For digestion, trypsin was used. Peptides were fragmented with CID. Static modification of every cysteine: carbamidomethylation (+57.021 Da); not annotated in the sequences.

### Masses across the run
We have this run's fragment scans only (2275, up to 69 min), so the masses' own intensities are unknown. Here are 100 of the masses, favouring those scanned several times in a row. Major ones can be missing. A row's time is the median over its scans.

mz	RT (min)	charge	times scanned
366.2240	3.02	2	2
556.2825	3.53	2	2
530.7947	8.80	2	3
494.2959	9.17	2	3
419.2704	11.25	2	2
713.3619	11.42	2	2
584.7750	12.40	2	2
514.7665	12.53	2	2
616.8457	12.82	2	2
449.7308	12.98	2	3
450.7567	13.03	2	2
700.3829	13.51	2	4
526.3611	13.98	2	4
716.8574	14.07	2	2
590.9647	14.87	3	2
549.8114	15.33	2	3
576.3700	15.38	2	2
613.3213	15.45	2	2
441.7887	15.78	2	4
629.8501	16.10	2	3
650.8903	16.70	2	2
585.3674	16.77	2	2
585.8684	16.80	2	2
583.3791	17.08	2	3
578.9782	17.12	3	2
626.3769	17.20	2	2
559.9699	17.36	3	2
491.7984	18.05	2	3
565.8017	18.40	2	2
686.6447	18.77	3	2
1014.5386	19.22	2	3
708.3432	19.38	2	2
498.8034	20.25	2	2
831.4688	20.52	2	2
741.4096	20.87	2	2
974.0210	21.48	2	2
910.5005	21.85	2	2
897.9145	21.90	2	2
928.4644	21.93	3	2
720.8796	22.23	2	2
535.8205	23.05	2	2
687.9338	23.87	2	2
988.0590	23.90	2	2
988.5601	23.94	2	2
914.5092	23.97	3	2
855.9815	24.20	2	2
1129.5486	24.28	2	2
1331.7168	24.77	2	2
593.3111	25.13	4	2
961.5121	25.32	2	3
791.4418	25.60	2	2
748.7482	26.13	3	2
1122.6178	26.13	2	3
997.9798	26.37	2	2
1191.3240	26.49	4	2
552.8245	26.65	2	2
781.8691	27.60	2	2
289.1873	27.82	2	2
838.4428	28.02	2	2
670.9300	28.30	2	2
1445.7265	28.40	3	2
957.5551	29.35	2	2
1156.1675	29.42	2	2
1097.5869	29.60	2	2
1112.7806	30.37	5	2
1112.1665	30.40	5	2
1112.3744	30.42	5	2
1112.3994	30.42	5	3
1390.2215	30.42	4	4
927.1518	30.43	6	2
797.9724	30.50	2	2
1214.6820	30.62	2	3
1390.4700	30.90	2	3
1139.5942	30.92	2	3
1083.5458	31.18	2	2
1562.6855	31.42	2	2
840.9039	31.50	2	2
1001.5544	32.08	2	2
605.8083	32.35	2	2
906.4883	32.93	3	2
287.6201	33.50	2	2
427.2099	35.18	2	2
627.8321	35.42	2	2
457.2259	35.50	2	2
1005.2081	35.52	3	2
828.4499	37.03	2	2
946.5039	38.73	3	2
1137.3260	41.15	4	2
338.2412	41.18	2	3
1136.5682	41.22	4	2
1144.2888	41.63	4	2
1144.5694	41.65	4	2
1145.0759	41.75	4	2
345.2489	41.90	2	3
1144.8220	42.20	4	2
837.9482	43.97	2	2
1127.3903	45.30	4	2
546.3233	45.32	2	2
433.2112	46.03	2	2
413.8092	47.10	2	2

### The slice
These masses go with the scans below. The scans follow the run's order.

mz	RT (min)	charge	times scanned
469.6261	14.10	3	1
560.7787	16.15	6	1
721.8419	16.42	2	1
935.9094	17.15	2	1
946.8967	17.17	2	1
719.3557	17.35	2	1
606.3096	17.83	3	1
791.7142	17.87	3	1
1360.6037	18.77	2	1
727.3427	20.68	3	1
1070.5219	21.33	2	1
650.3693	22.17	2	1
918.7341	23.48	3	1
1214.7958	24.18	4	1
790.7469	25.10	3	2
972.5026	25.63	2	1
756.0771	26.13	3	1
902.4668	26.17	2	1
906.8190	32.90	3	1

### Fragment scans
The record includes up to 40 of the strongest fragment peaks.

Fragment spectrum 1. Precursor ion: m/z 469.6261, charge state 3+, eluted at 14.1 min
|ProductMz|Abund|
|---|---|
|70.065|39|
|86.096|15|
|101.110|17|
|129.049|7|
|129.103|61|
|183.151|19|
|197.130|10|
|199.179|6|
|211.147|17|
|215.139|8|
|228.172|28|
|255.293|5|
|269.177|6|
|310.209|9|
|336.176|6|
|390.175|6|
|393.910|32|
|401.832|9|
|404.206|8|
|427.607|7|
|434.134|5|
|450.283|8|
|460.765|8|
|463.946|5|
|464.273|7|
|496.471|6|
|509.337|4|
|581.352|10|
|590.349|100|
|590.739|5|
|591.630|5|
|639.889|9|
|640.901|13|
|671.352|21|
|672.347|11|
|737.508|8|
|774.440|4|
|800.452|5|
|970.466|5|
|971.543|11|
Ranked matches: {"KVPIVAKPGLCPK": 0.90}
Annotated peaks: 671.352 -> y6 | 336.176 -> y6^2+ | 590.349 -> y11^2+ | 639.889 -> y12^2+ | 228.172 -> b2 | 129.103 -> y1-H2O | 211.147 -> b2-NH3 | 463.946 -> precursor-NH3^3+ | 197.130 -> int. VP | 310.209 -> int. VPI | 70.065 -> P immonium | 86.096 -> L/I immonium

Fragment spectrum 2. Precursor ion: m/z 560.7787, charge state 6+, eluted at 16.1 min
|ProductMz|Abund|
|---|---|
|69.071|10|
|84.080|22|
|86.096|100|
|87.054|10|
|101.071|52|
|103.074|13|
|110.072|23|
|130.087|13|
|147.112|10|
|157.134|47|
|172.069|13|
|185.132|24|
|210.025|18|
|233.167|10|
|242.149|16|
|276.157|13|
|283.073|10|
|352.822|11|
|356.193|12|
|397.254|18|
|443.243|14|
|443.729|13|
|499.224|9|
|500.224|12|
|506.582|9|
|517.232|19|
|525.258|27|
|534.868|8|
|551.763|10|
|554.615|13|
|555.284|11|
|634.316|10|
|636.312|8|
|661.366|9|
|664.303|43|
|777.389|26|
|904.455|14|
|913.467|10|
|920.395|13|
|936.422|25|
Ranked matches: no peptide assigned

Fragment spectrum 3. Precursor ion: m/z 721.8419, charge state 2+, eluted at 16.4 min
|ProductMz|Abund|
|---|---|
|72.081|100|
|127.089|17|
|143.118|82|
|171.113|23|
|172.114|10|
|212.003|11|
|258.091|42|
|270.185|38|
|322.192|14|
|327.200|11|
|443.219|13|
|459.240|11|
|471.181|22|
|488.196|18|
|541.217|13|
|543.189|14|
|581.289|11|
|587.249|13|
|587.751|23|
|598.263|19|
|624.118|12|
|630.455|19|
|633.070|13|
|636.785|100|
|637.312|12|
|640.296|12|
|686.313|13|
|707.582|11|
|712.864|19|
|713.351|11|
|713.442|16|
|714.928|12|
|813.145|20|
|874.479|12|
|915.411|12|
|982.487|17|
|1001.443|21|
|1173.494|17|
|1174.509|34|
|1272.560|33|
Ranked matches: {"AVVGDSEYYHFR": 0.99}
Annotated peaks: 322.192 -> y2 | 459.240 -> y3 | 1001.443 -> y7 | 1173.494 -> y9 | 587.249 -> y9^2+ | 1272.560 -> y10 | 636.785 -> y10^2+ | 686.313 -> y11^2+ | 171.113 -> b2 | 270.185 -> b3 | 327.200 -> b4 | 640.296 -> b7-H2O | 143.118 -> a2 | 72.081 -> V immonium

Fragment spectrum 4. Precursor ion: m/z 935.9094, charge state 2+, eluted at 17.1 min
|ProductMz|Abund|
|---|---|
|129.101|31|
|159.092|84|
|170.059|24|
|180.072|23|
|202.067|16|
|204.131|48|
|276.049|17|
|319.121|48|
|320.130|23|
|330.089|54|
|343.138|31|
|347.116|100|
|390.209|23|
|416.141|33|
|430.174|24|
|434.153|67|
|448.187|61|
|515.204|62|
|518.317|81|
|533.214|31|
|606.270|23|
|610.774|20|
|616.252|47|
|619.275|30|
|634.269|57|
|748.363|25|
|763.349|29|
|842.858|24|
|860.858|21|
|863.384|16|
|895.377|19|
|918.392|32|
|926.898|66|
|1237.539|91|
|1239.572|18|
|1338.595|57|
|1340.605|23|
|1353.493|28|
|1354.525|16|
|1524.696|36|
Ranked matches: {"WCSVTPNYDDDKGWK": 0.99}
Annotated peaks: 390.209 -> y3 | 518.317 -> y4 | 748.363 -> y6 | 863.384 -> y7 | 1237.539 -> y10 | 619.275 -> y10^2+ | 1338.595 -> y11 | 1524.696 -> y13 | 842.858 -> y14^2+ | 347.116 -> b2 | 434.153 -> b3 | 533.214 -> b4 | 634.269 -> b5 | 1353.493 -> b11 | 129.101 -> y1-H2O | 610.774 -> y10-NH3^2+ | 416.141 -> b3-H2O | 515.204 -> b4-H2O | 616.252 -> b5-H2O | 319.121 -> a2 | 606.270 -> a5 | 926.898 -> precursor-H2O^2+ | 448.187 -> int. CSVT | 159.092 -> W immonium

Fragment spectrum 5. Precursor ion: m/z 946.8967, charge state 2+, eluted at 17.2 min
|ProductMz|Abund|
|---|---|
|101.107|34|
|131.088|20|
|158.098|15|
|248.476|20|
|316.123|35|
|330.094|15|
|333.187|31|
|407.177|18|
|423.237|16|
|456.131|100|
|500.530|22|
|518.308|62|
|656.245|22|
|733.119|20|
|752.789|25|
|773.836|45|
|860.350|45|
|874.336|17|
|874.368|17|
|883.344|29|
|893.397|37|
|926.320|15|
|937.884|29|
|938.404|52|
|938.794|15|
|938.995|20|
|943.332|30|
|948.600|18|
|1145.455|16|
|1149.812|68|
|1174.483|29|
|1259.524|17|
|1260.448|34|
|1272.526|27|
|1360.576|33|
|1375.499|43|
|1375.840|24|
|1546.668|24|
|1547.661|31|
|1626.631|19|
Against scan 4, this peptide measures about 21.97 Da heavier. Recurring here: that scan's y4. Moved by the same mass: that scan's y10 to 1259.524, y11 to 1360.576, y13 to 1546.668.
Ranked matches: {"WCSVTPNYDDDKGWK plus a sodium ion in place of a proton (+21.982 Da), site not determined": 0.90}
Annotated peaks: 333.187 -> y2 | 518.308 -> y4 | 1259.524 -> y10 | 1360.576 -> y11 | 1546.668 -> y13 | 773.836 -> y13^2+ | 1145.455 -> b9 | 1260.448 -> b10 | 1375.499 -> b11 | 937.884 -> precursor-H2O^2+ | 101.107 -> K immonium | 1547.661 -> y13 M+1

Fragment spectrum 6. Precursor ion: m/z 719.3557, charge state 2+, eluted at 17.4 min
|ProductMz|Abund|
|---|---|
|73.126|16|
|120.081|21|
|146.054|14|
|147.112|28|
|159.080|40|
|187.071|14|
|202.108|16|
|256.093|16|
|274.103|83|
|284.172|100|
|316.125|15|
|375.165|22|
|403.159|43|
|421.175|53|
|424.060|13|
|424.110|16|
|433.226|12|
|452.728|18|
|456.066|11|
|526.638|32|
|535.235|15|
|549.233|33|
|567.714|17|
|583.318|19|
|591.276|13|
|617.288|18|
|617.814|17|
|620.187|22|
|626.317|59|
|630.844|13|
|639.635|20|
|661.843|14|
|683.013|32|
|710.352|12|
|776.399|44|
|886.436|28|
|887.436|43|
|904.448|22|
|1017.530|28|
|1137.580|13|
Ranked matches: {"DASFIQN[Deamidated]TYLHK": 0.85}
Annotated peaks: 147.112 -> y1 | 284.172 -> y2 | 776.399 -> y6 | 904.448 -> y7 | 452.728 -> y7^2+ | 1017.530 -> y8 | 626.317 -> y10^2+ | 661.843 -> y11^2+ | 187.071 -> b2 | 274.103 -> b3 | 421.175 -> b4 | 886.436 -> y7-H2O | 887.436 -> y7-NH3 | 617.814 -> y10-NH3^2+ | 256.093 -> b3-H2O | 403.159 -> b4-H2O | 710.352 -> precursor-H2O^2+ | 120.081 -> F immonium

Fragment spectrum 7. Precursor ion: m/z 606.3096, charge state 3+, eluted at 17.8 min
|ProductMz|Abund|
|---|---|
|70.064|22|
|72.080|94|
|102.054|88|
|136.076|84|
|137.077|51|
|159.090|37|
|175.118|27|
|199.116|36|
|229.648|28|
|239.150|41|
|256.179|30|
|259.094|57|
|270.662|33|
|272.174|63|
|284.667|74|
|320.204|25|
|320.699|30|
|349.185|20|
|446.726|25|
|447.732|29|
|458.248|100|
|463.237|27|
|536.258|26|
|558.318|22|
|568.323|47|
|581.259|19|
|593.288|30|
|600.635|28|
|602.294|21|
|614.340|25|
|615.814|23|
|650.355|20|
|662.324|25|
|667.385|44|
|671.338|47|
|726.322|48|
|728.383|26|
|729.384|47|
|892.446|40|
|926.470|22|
Ranked matches: {"VRSPQVEEYN[Deamidated]GVWPR": 0.85, "VRSPQVEEYNGVWPR selected as M+1": 0.05}
Either deamidation, or the instrument picked a heavier isotope.
Annotated peaks for the leading candidate: 175.118 -> y1 | 272.174 -> y2 | 458.248 -> y3 | 614.340 -> y5 | 729.384 -> y6 | 892.446 -> y7 | 446.726 -> y7^2+ | 256.179 -> b2 | 568.323 -> b5 | 284.667 -> b5^2+ | 667.385 -> b6 | 463.237 -> b8^2+ | 602.294 -> b10^2+ | 239.150 -> b2-NH3 | 650.355 -> b6-NH3 | 536.258 -> b9-NH3^2+ | 593.288 -> b10-H2O^2+ | 671.338 -> b12-H2O^2+ | 600.635 -> precursor-NH3^3+ | 259.094 -> int. EE | 70.064 -> P immonium | 72.080 -> V immonium | 102.054 -> E immonium | 136.076 -> Y immonium | 159.090 -> W immonium

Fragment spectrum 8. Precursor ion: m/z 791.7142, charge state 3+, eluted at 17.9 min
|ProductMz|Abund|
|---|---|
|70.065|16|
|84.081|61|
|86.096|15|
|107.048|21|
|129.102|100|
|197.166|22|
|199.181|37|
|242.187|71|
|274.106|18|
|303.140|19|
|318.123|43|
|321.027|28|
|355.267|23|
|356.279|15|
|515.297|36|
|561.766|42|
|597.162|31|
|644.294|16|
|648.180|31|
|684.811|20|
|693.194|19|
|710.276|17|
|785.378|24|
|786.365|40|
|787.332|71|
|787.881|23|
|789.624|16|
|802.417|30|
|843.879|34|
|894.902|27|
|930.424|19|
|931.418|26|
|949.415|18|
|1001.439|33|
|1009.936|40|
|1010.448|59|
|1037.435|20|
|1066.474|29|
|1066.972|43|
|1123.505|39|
Ranked matches: {"KLICATN[Deamidated]GQTYRNPCIFCR": 0.90}
Annotated peaks: 561.766 -> y8^2+ | 786.365 -> y12^2+ | 843.879 -> y13^2+ | 1009.936 -> y16^2+ | 1066.474 -> y17^2+ | 242.187 -> b2 | 355.267 -> b3 | 515.297 -> b4 | 802.417 -> b7 | 318.123 -> y2-NH3 | 949.415 -> y7-NH3 | 684.811 -> y10-H2O^2+ | 1001.439 -> y16-NH3^2+ | 785.378 -> b7-NH3 | 274.106 -> int. TN[Deamidated]G | 70.065 -> P immonium | 84.081 -> K-NH3 immonium | 86.096 -> L/I immonium | 1066.972 -> y17^2+ M+1

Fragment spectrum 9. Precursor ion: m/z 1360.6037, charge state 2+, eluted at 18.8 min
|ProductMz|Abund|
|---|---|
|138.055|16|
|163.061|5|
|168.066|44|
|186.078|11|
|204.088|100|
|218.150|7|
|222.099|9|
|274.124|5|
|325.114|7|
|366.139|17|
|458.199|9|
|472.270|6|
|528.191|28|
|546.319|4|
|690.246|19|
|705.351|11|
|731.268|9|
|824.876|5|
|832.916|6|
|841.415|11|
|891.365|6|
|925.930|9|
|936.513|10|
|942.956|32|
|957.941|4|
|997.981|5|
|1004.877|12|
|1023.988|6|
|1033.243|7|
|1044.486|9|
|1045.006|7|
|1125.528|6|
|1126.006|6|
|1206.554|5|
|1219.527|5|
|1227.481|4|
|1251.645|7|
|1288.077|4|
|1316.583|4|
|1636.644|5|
Ranked matches: {"CLQNETYNILSQAK, glycosylated (about 1038 Da of glycan, composition uncertain)": 0.90}
Annotated peaks: 218.150 -> y2 | 546.319 -> y5 | 936.513 -> y8 | 274.124 -> b2 | 891.365 -> b7-H2O | 138.055 -> ox HexNAc fragment | 168.066 -> ox HexNAc-2H2O | 186.078 -> ox HexNAc-H2O | 204.088 -> ox HexNAc | 366.139 -> ox HexHexNAc | 528.191 -> ox Hex2HexNAc | 841.415 -> Y0^2+ | 942.956 -> Y1^2+ | 1044.486 -> Y2^2+ | 1125.528 -> Y3^2+ | 1206.554 -> Y4^2+

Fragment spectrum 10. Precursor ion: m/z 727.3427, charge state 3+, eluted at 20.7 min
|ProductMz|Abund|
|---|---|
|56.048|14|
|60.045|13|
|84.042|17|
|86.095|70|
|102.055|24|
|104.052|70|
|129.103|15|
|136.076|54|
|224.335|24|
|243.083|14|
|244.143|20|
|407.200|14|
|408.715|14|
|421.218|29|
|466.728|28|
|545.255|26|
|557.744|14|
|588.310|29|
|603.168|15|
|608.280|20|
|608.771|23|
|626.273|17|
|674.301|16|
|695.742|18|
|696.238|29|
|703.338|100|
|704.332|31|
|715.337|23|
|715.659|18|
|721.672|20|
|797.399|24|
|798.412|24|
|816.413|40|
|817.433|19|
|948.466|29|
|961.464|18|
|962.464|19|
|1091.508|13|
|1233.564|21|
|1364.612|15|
Ranked matches: {"RSYLYNYEGSMLN[Deamidated]GLQDR": 0.85}
Annotated peaks: 588.310 -> y5 | 703.338 -> y6 | 816.413 -> y7 | 408.715 -> y7^2+ | 1091.508 -> y10 | 244.143 -> b2 | 407.200 -> b3 | 797.399 -> b6 | 545.255 -> b8^2+ | 1233.564 -> b10 | 1364.612 -> b11 | 798.412 -> y7-H2O | 608.280 -> b10-H2O^2+ | 608.771 -> b10-NH3^2+ | 674.301 -> b11-NH3^2+ | 721.672 -> precursor-NH3^3+ | 60.045 -> S immonium | 86.095 -> L/I immonium | 102.055 -> E immonium | 104.052 -> M immonium | 136.076 -> Y immonium

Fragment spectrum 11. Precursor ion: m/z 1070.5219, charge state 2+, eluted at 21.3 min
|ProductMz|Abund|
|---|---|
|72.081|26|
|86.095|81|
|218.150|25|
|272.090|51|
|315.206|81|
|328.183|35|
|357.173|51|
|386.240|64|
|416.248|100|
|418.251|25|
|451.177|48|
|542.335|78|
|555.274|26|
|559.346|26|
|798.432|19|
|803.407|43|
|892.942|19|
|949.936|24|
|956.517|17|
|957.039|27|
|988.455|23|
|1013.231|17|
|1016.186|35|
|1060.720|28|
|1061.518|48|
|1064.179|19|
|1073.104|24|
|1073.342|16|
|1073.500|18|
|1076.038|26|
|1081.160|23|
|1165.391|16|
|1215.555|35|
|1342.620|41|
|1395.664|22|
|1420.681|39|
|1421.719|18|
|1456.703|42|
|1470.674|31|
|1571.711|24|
Ranked matches: {"LQDLVETTYEQLPSDAPAK with a sodium ion in place of a proton (+21.982 Da) (unlocalised)": 0.40}
Annotated peaks: 218.150 -> y2 | 315.206 -> y3 | 386.240 -> y4 | 798.432 -> y8 | 1420.681 -> y13 | 1571.711 -> y14 | 949.936 -> y17^2+ | 357.173 -> b3 | 1342.620 -> b11 | 1061.518 -> precursor-H2O^2+ | 328.183 -> int. DLV | 72.081 -> V immonium | 86.095 -> L/I immonium

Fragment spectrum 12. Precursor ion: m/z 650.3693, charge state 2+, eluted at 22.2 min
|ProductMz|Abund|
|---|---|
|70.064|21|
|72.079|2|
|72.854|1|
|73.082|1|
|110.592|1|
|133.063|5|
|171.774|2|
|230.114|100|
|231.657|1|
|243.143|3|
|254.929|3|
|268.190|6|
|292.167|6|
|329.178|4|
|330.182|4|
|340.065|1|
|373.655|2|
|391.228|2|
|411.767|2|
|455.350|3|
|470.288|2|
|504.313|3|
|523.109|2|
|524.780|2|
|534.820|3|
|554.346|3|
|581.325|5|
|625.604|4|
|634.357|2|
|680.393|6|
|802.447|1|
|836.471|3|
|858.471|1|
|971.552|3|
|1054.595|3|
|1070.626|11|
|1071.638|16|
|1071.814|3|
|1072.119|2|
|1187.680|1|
Ranked matches: {"AGTVIANIAKDAR": 0.55}
Annotated peaks: 858.471 -> y8 | 971.552 -> y9 | 1070.626 -> y10 | 230.114 -> b3 | 329.178 -> b4 | 470.288 -> b10^2+ | 1054.595 -> b11 | 72.079 -> V immonium

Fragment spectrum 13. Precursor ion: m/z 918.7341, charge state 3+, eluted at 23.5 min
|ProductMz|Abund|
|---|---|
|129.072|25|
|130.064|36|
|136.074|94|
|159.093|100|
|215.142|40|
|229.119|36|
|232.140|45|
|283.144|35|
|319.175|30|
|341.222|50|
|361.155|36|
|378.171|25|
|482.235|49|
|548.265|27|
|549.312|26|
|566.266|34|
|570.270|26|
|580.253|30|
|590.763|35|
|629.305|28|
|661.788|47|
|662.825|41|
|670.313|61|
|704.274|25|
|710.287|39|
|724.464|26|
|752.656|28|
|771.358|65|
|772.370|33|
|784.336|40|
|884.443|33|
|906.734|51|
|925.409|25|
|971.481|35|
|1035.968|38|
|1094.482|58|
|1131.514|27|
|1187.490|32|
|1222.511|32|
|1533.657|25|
Ranked matches: {"YFDCTKDGSLYSWCSLTTSYSGR": 0.90}
Annotated peaks: 232.140 -> y2 | 319.175 -> y3 | 482.235 -> y4 | 670.313 -> y6 | 771.358 -> y7 | 884.443 -> y8 | 971.481 -> y9 | 1131.514 -> y10 | 566.266 -> y10^2+ | 784.336 -> y13^2+ | 1222.511 -> y21^2+ | 1187.490 -> b10 | 710.287 -> b12-H2O^2+ | 283.144 -> a2 | 361.155 -> int. CSL | 136.074 -> Y immonium | 159.093 -> W immonium

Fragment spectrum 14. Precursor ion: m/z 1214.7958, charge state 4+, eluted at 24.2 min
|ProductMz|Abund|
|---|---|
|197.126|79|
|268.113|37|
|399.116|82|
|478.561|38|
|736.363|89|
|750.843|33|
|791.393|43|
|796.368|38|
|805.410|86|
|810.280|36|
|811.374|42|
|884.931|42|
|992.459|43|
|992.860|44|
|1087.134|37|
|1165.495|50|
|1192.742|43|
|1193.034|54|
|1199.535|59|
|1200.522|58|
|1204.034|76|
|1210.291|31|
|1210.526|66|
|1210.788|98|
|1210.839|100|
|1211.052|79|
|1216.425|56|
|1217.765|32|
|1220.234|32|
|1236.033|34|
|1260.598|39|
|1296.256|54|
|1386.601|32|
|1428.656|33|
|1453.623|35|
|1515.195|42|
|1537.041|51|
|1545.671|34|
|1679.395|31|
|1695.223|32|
Ranked matches: unknown

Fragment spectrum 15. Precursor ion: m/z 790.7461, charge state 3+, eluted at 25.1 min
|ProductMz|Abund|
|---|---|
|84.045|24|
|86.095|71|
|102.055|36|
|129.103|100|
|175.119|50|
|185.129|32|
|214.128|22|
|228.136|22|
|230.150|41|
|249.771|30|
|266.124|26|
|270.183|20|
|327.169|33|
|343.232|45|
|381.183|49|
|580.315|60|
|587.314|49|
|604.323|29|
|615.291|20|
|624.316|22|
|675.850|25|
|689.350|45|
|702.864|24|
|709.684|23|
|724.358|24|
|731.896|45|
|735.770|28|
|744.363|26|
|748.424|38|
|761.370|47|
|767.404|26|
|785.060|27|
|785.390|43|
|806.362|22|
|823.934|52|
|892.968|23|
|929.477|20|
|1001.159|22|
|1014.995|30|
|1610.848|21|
Ranked matches: {"TKLEDHLEGVINIFHQYSAR": 0.99}
Annotated peaks: 175.119 -> y1 | 624.316 -> y5 | 761.370 -> y6 | 381.183 -> y6^2+ | 702.864 -> y12^2+ | 767.404 -> y13^2+ | 823.934 -> y14^2+ | 230.150 -> b2 | 343.232 -> b3 | 587.314 -> b5 | 724.358 -> b6 | 731.896 -> b13^2+ | 929.477 -> b16-NH3^2+ | 785.060 -> precursor-NH3^3+ | 228.136 -> int. IN | 266.124 -> int. HQ | 270.183 -> int. GVI | 84.045 -> E-H2O immonium | 86.095 -> L/I immonium | 102.055 -> E immonium | 785.390 -> precursor-NH3^3+ M+1

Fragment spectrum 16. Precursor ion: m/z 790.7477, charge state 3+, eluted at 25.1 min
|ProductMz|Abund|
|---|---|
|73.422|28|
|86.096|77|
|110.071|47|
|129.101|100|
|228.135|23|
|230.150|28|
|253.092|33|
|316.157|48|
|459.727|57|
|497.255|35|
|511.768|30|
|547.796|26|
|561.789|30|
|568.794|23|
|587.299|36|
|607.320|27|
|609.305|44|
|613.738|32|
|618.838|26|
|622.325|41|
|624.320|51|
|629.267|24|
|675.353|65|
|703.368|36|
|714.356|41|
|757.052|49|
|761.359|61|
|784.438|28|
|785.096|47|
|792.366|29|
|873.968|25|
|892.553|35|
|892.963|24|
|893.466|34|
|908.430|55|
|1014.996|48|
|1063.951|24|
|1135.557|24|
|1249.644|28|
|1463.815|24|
Ranked matches: {"TKLEDHLEGVINIFHQYSAR": 0.90}
Annotated peaks: 761.359 -> y6 | 908.430 -> y7 | 1135.557 -> y9 | 714.356 -> y18^3+ | 757.052 -> y19^3+ | 230.150 -> b2 | 587.299 -> b5 | 561.789 -> b10^2+ | 675.353 -> b12^2+ | 873.968 -> b15^2+ | 316.157 -> y3-NH3 | 86.096 -> L/I immonium | 110.071 -> H immonium

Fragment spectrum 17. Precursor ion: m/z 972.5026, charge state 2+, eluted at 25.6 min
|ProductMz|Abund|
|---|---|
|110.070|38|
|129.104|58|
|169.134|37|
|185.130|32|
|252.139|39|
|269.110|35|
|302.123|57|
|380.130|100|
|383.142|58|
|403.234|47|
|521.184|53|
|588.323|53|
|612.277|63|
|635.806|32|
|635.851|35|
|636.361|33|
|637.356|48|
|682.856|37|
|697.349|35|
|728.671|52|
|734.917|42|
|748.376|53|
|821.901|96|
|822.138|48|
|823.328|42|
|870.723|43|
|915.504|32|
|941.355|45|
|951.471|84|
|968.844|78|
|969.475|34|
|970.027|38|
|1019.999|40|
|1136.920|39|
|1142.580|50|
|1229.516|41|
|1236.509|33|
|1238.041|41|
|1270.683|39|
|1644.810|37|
Ranked matches: {"TCDVVVKLPDMILYQK plus a sodium ion in place of a proton (+21.982 Da), site not determined": 0.35}
Annotated peaks: 1142.580 -> y9 | 1270.683 -> y10 | 635.851 -> y10^2+ | 734.917 -> y12^2+ | 915.504 -> b8 | 697.349 -> b12^2+ | 129.104 -> y1-H2O

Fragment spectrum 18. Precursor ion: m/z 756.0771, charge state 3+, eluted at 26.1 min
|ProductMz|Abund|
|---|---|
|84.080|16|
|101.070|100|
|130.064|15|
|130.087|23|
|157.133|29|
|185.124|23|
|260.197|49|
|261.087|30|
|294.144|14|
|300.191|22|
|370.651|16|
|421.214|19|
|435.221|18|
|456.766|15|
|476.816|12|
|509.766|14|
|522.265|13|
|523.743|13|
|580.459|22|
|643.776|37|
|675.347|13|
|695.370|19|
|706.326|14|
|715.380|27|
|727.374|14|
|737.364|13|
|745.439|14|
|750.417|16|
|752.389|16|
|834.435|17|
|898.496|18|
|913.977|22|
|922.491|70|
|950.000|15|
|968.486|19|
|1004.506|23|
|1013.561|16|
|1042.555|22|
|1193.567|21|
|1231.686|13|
Ranked matches: no reliable match

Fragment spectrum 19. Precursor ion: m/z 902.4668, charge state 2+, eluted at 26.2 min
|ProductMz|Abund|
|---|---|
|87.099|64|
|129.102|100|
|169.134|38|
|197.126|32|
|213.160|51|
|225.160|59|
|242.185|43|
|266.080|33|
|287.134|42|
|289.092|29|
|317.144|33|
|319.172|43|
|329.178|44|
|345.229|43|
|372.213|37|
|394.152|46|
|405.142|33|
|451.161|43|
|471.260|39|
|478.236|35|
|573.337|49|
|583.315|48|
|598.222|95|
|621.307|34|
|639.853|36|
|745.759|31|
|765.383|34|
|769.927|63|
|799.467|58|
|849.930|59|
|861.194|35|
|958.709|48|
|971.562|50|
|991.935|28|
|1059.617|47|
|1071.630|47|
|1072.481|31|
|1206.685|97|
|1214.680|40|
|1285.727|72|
Ranked matches: {"LKSGGKLDFLFFGQCS": 0.90}
Annotated peaks: 266.080 -> y2 | 451.161 -> y4 | 598.222 -> y5 | 242.185 -> b2 | 799.467 -> b8 | 1059.617 -> b10 | 1206.685 -> b11 | 769.927 -> b14^2+ | 849.930 -> b15^2+ | 225.160 -> b2-NH3

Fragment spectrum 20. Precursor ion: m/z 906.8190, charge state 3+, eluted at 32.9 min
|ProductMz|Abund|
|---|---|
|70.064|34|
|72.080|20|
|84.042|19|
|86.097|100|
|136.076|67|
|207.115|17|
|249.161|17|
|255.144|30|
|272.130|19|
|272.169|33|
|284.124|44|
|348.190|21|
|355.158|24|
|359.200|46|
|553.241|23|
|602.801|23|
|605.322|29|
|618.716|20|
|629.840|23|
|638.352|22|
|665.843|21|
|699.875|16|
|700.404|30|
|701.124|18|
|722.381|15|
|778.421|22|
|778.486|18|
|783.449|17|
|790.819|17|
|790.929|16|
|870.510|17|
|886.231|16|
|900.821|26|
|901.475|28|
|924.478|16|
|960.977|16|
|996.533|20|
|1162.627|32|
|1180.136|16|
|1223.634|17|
Ranked matches: {"GTHQQLLAQKGIYFSMVSVQAGAKR": 0.55, "RDWLVIPDAAAAYIYEAVNKVSPR selected as M+1": 0.20}
Different peptides fit this precursor.
Annotated peaks for the leading candidate: 722.381 -> y13^2+ | 778.421 -> b7 | 1162.627 -> b11 | 638.352 -> b12^2+ | 629.840 -> b12-NH3^2+ | 900.821 -> precursor-H2O^3+ | 72.080 -> V immonium | 86.097 -> L/I immonium | 136.076 -> Y immonium

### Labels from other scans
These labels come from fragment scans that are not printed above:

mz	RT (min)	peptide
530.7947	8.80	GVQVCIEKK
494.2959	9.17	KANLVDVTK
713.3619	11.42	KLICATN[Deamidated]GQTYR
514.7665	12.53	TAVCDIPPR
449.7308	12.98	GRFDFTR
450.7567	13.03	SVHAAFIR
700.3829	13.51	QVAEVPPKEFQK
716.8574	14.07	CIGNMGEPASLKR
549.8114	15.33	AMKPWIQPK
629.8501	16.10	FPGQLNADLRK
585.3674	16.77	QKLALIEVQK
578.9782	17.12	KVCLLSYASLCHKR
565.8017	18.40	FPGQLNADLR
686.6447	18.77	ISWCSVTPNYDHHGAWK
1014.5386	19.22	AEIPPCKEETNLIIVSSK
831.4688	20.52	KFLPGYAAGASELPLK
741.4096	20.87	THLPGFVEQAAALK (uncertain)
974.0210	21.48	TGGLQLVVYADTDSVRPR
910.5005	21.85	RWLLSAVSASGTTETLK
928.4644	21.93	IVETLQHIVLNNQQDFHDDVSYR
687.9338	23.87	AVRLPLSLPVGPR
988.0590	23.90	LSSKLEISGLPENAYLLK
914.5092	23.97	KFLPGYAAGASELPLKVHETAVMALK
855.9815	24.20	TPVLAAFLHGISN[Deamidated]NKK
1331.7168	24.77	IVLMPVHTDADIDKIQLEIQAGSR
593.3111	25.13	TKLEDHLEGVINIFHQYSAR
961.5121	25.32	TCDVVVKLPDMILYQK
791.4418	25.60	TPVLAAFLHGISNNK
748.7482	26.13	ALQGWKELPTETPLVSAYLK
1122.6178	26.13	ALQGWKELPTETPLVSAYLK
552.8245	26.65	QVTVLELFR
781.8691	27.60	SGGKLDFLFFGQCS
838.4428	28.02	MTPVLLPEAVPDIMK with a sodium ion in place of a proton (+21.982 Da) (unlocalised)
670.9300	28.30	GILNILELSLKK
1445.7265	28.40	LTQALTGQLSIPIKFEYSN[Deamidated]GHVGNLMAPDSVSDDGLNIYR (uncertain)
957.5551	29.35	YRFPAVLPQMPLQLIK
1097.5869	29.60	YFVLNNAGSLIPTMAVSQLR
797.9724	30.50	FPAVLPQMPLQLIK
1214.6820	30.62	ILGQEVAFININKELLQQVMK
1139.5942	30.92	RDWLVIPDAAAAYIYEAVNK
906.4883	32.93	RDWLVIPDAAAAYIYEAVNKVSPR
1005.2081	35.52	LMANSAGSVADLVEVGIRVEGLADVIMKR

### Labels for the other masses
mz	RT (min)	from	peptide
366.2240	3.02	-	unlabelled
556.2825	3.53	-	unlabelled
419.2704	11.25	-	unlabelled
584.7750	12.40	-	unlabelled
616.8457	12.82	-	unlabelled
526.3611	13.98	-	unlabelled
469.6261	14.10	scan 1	KVPIVAKPGLCPK
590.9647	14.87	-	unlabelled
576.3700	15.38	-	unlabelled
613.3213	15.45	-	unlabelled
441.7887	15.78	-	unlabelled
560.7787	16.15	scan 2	unlabelled
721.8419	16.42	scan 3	AVVGDSEYYHFR
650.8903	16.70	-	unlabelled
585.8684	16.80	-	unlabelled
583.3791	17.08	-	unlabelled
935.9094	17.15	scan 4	WCSVTPNYDDDKGWK
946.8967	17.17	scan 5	WCSVTPNYDDDKGWK + a sodium ion in place of a proton (+21.982 Da) (site open)
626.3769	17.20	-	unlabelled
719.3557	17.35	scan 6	DASFIQN[Deamidated]TYLHK
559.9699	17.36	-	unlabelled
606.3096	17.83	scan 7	VRSPQVEEYN[Deamidated]GVWPR
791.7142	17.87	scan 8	KLICATN[Deamidated]GQTYRNPCIFCR
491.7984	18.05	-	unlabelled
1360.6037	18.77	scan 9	CLQNETYNILSQAK with an N-glycan of about 1038 Da, composition not settled
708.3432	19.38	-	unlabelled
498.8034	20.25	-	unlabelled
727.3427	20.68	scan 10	RSYLYNYEGSMLN[Deamidated]GLQDR
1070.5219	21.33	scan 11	LQDLVETTYEQLPSDAPAK, carrying a sodium ion in place of a proton (+21.982 Da) at an undetermined site (only a guess)
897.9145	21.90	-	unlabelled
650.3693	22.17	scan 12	AGTVIANIAKDAR (uncertain)
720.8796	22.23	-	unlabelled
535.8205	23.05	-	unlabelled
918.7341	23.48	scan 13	YFDCTKDGSLYSWCSLTTSYSGR
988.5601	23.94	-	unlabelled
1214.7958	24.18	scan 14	unlabelled
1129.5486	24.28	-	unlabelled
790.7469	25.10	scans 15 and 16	TKLEDHLEGVINIFHQYSAR
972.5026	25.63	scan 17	TCDVVVKLPDMILYQK with a sodium ion in place of a proton (+21.982 Da); the site is not settled (only a guess)
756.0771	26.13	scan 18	unlabelled
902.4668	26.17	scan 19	LKSGGKLDFLFFGQCS
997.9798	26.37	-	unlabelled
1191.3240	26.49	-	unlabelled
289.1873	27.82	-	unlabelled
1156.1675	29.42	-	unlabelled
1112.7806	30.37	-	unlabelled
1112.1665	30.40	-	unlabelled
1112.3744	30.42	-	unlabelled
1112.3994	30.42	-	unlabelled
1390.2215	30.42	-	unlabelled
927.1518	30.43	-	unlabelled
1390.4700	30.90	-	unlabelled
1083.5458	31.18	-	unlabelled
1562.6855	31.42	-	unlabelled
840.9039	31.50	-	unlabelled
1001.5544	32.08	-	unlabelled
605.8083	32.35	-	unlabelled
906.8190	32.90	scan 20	GTHQQLLAQKGIYFSMVSVQAGAKR (uncertain)
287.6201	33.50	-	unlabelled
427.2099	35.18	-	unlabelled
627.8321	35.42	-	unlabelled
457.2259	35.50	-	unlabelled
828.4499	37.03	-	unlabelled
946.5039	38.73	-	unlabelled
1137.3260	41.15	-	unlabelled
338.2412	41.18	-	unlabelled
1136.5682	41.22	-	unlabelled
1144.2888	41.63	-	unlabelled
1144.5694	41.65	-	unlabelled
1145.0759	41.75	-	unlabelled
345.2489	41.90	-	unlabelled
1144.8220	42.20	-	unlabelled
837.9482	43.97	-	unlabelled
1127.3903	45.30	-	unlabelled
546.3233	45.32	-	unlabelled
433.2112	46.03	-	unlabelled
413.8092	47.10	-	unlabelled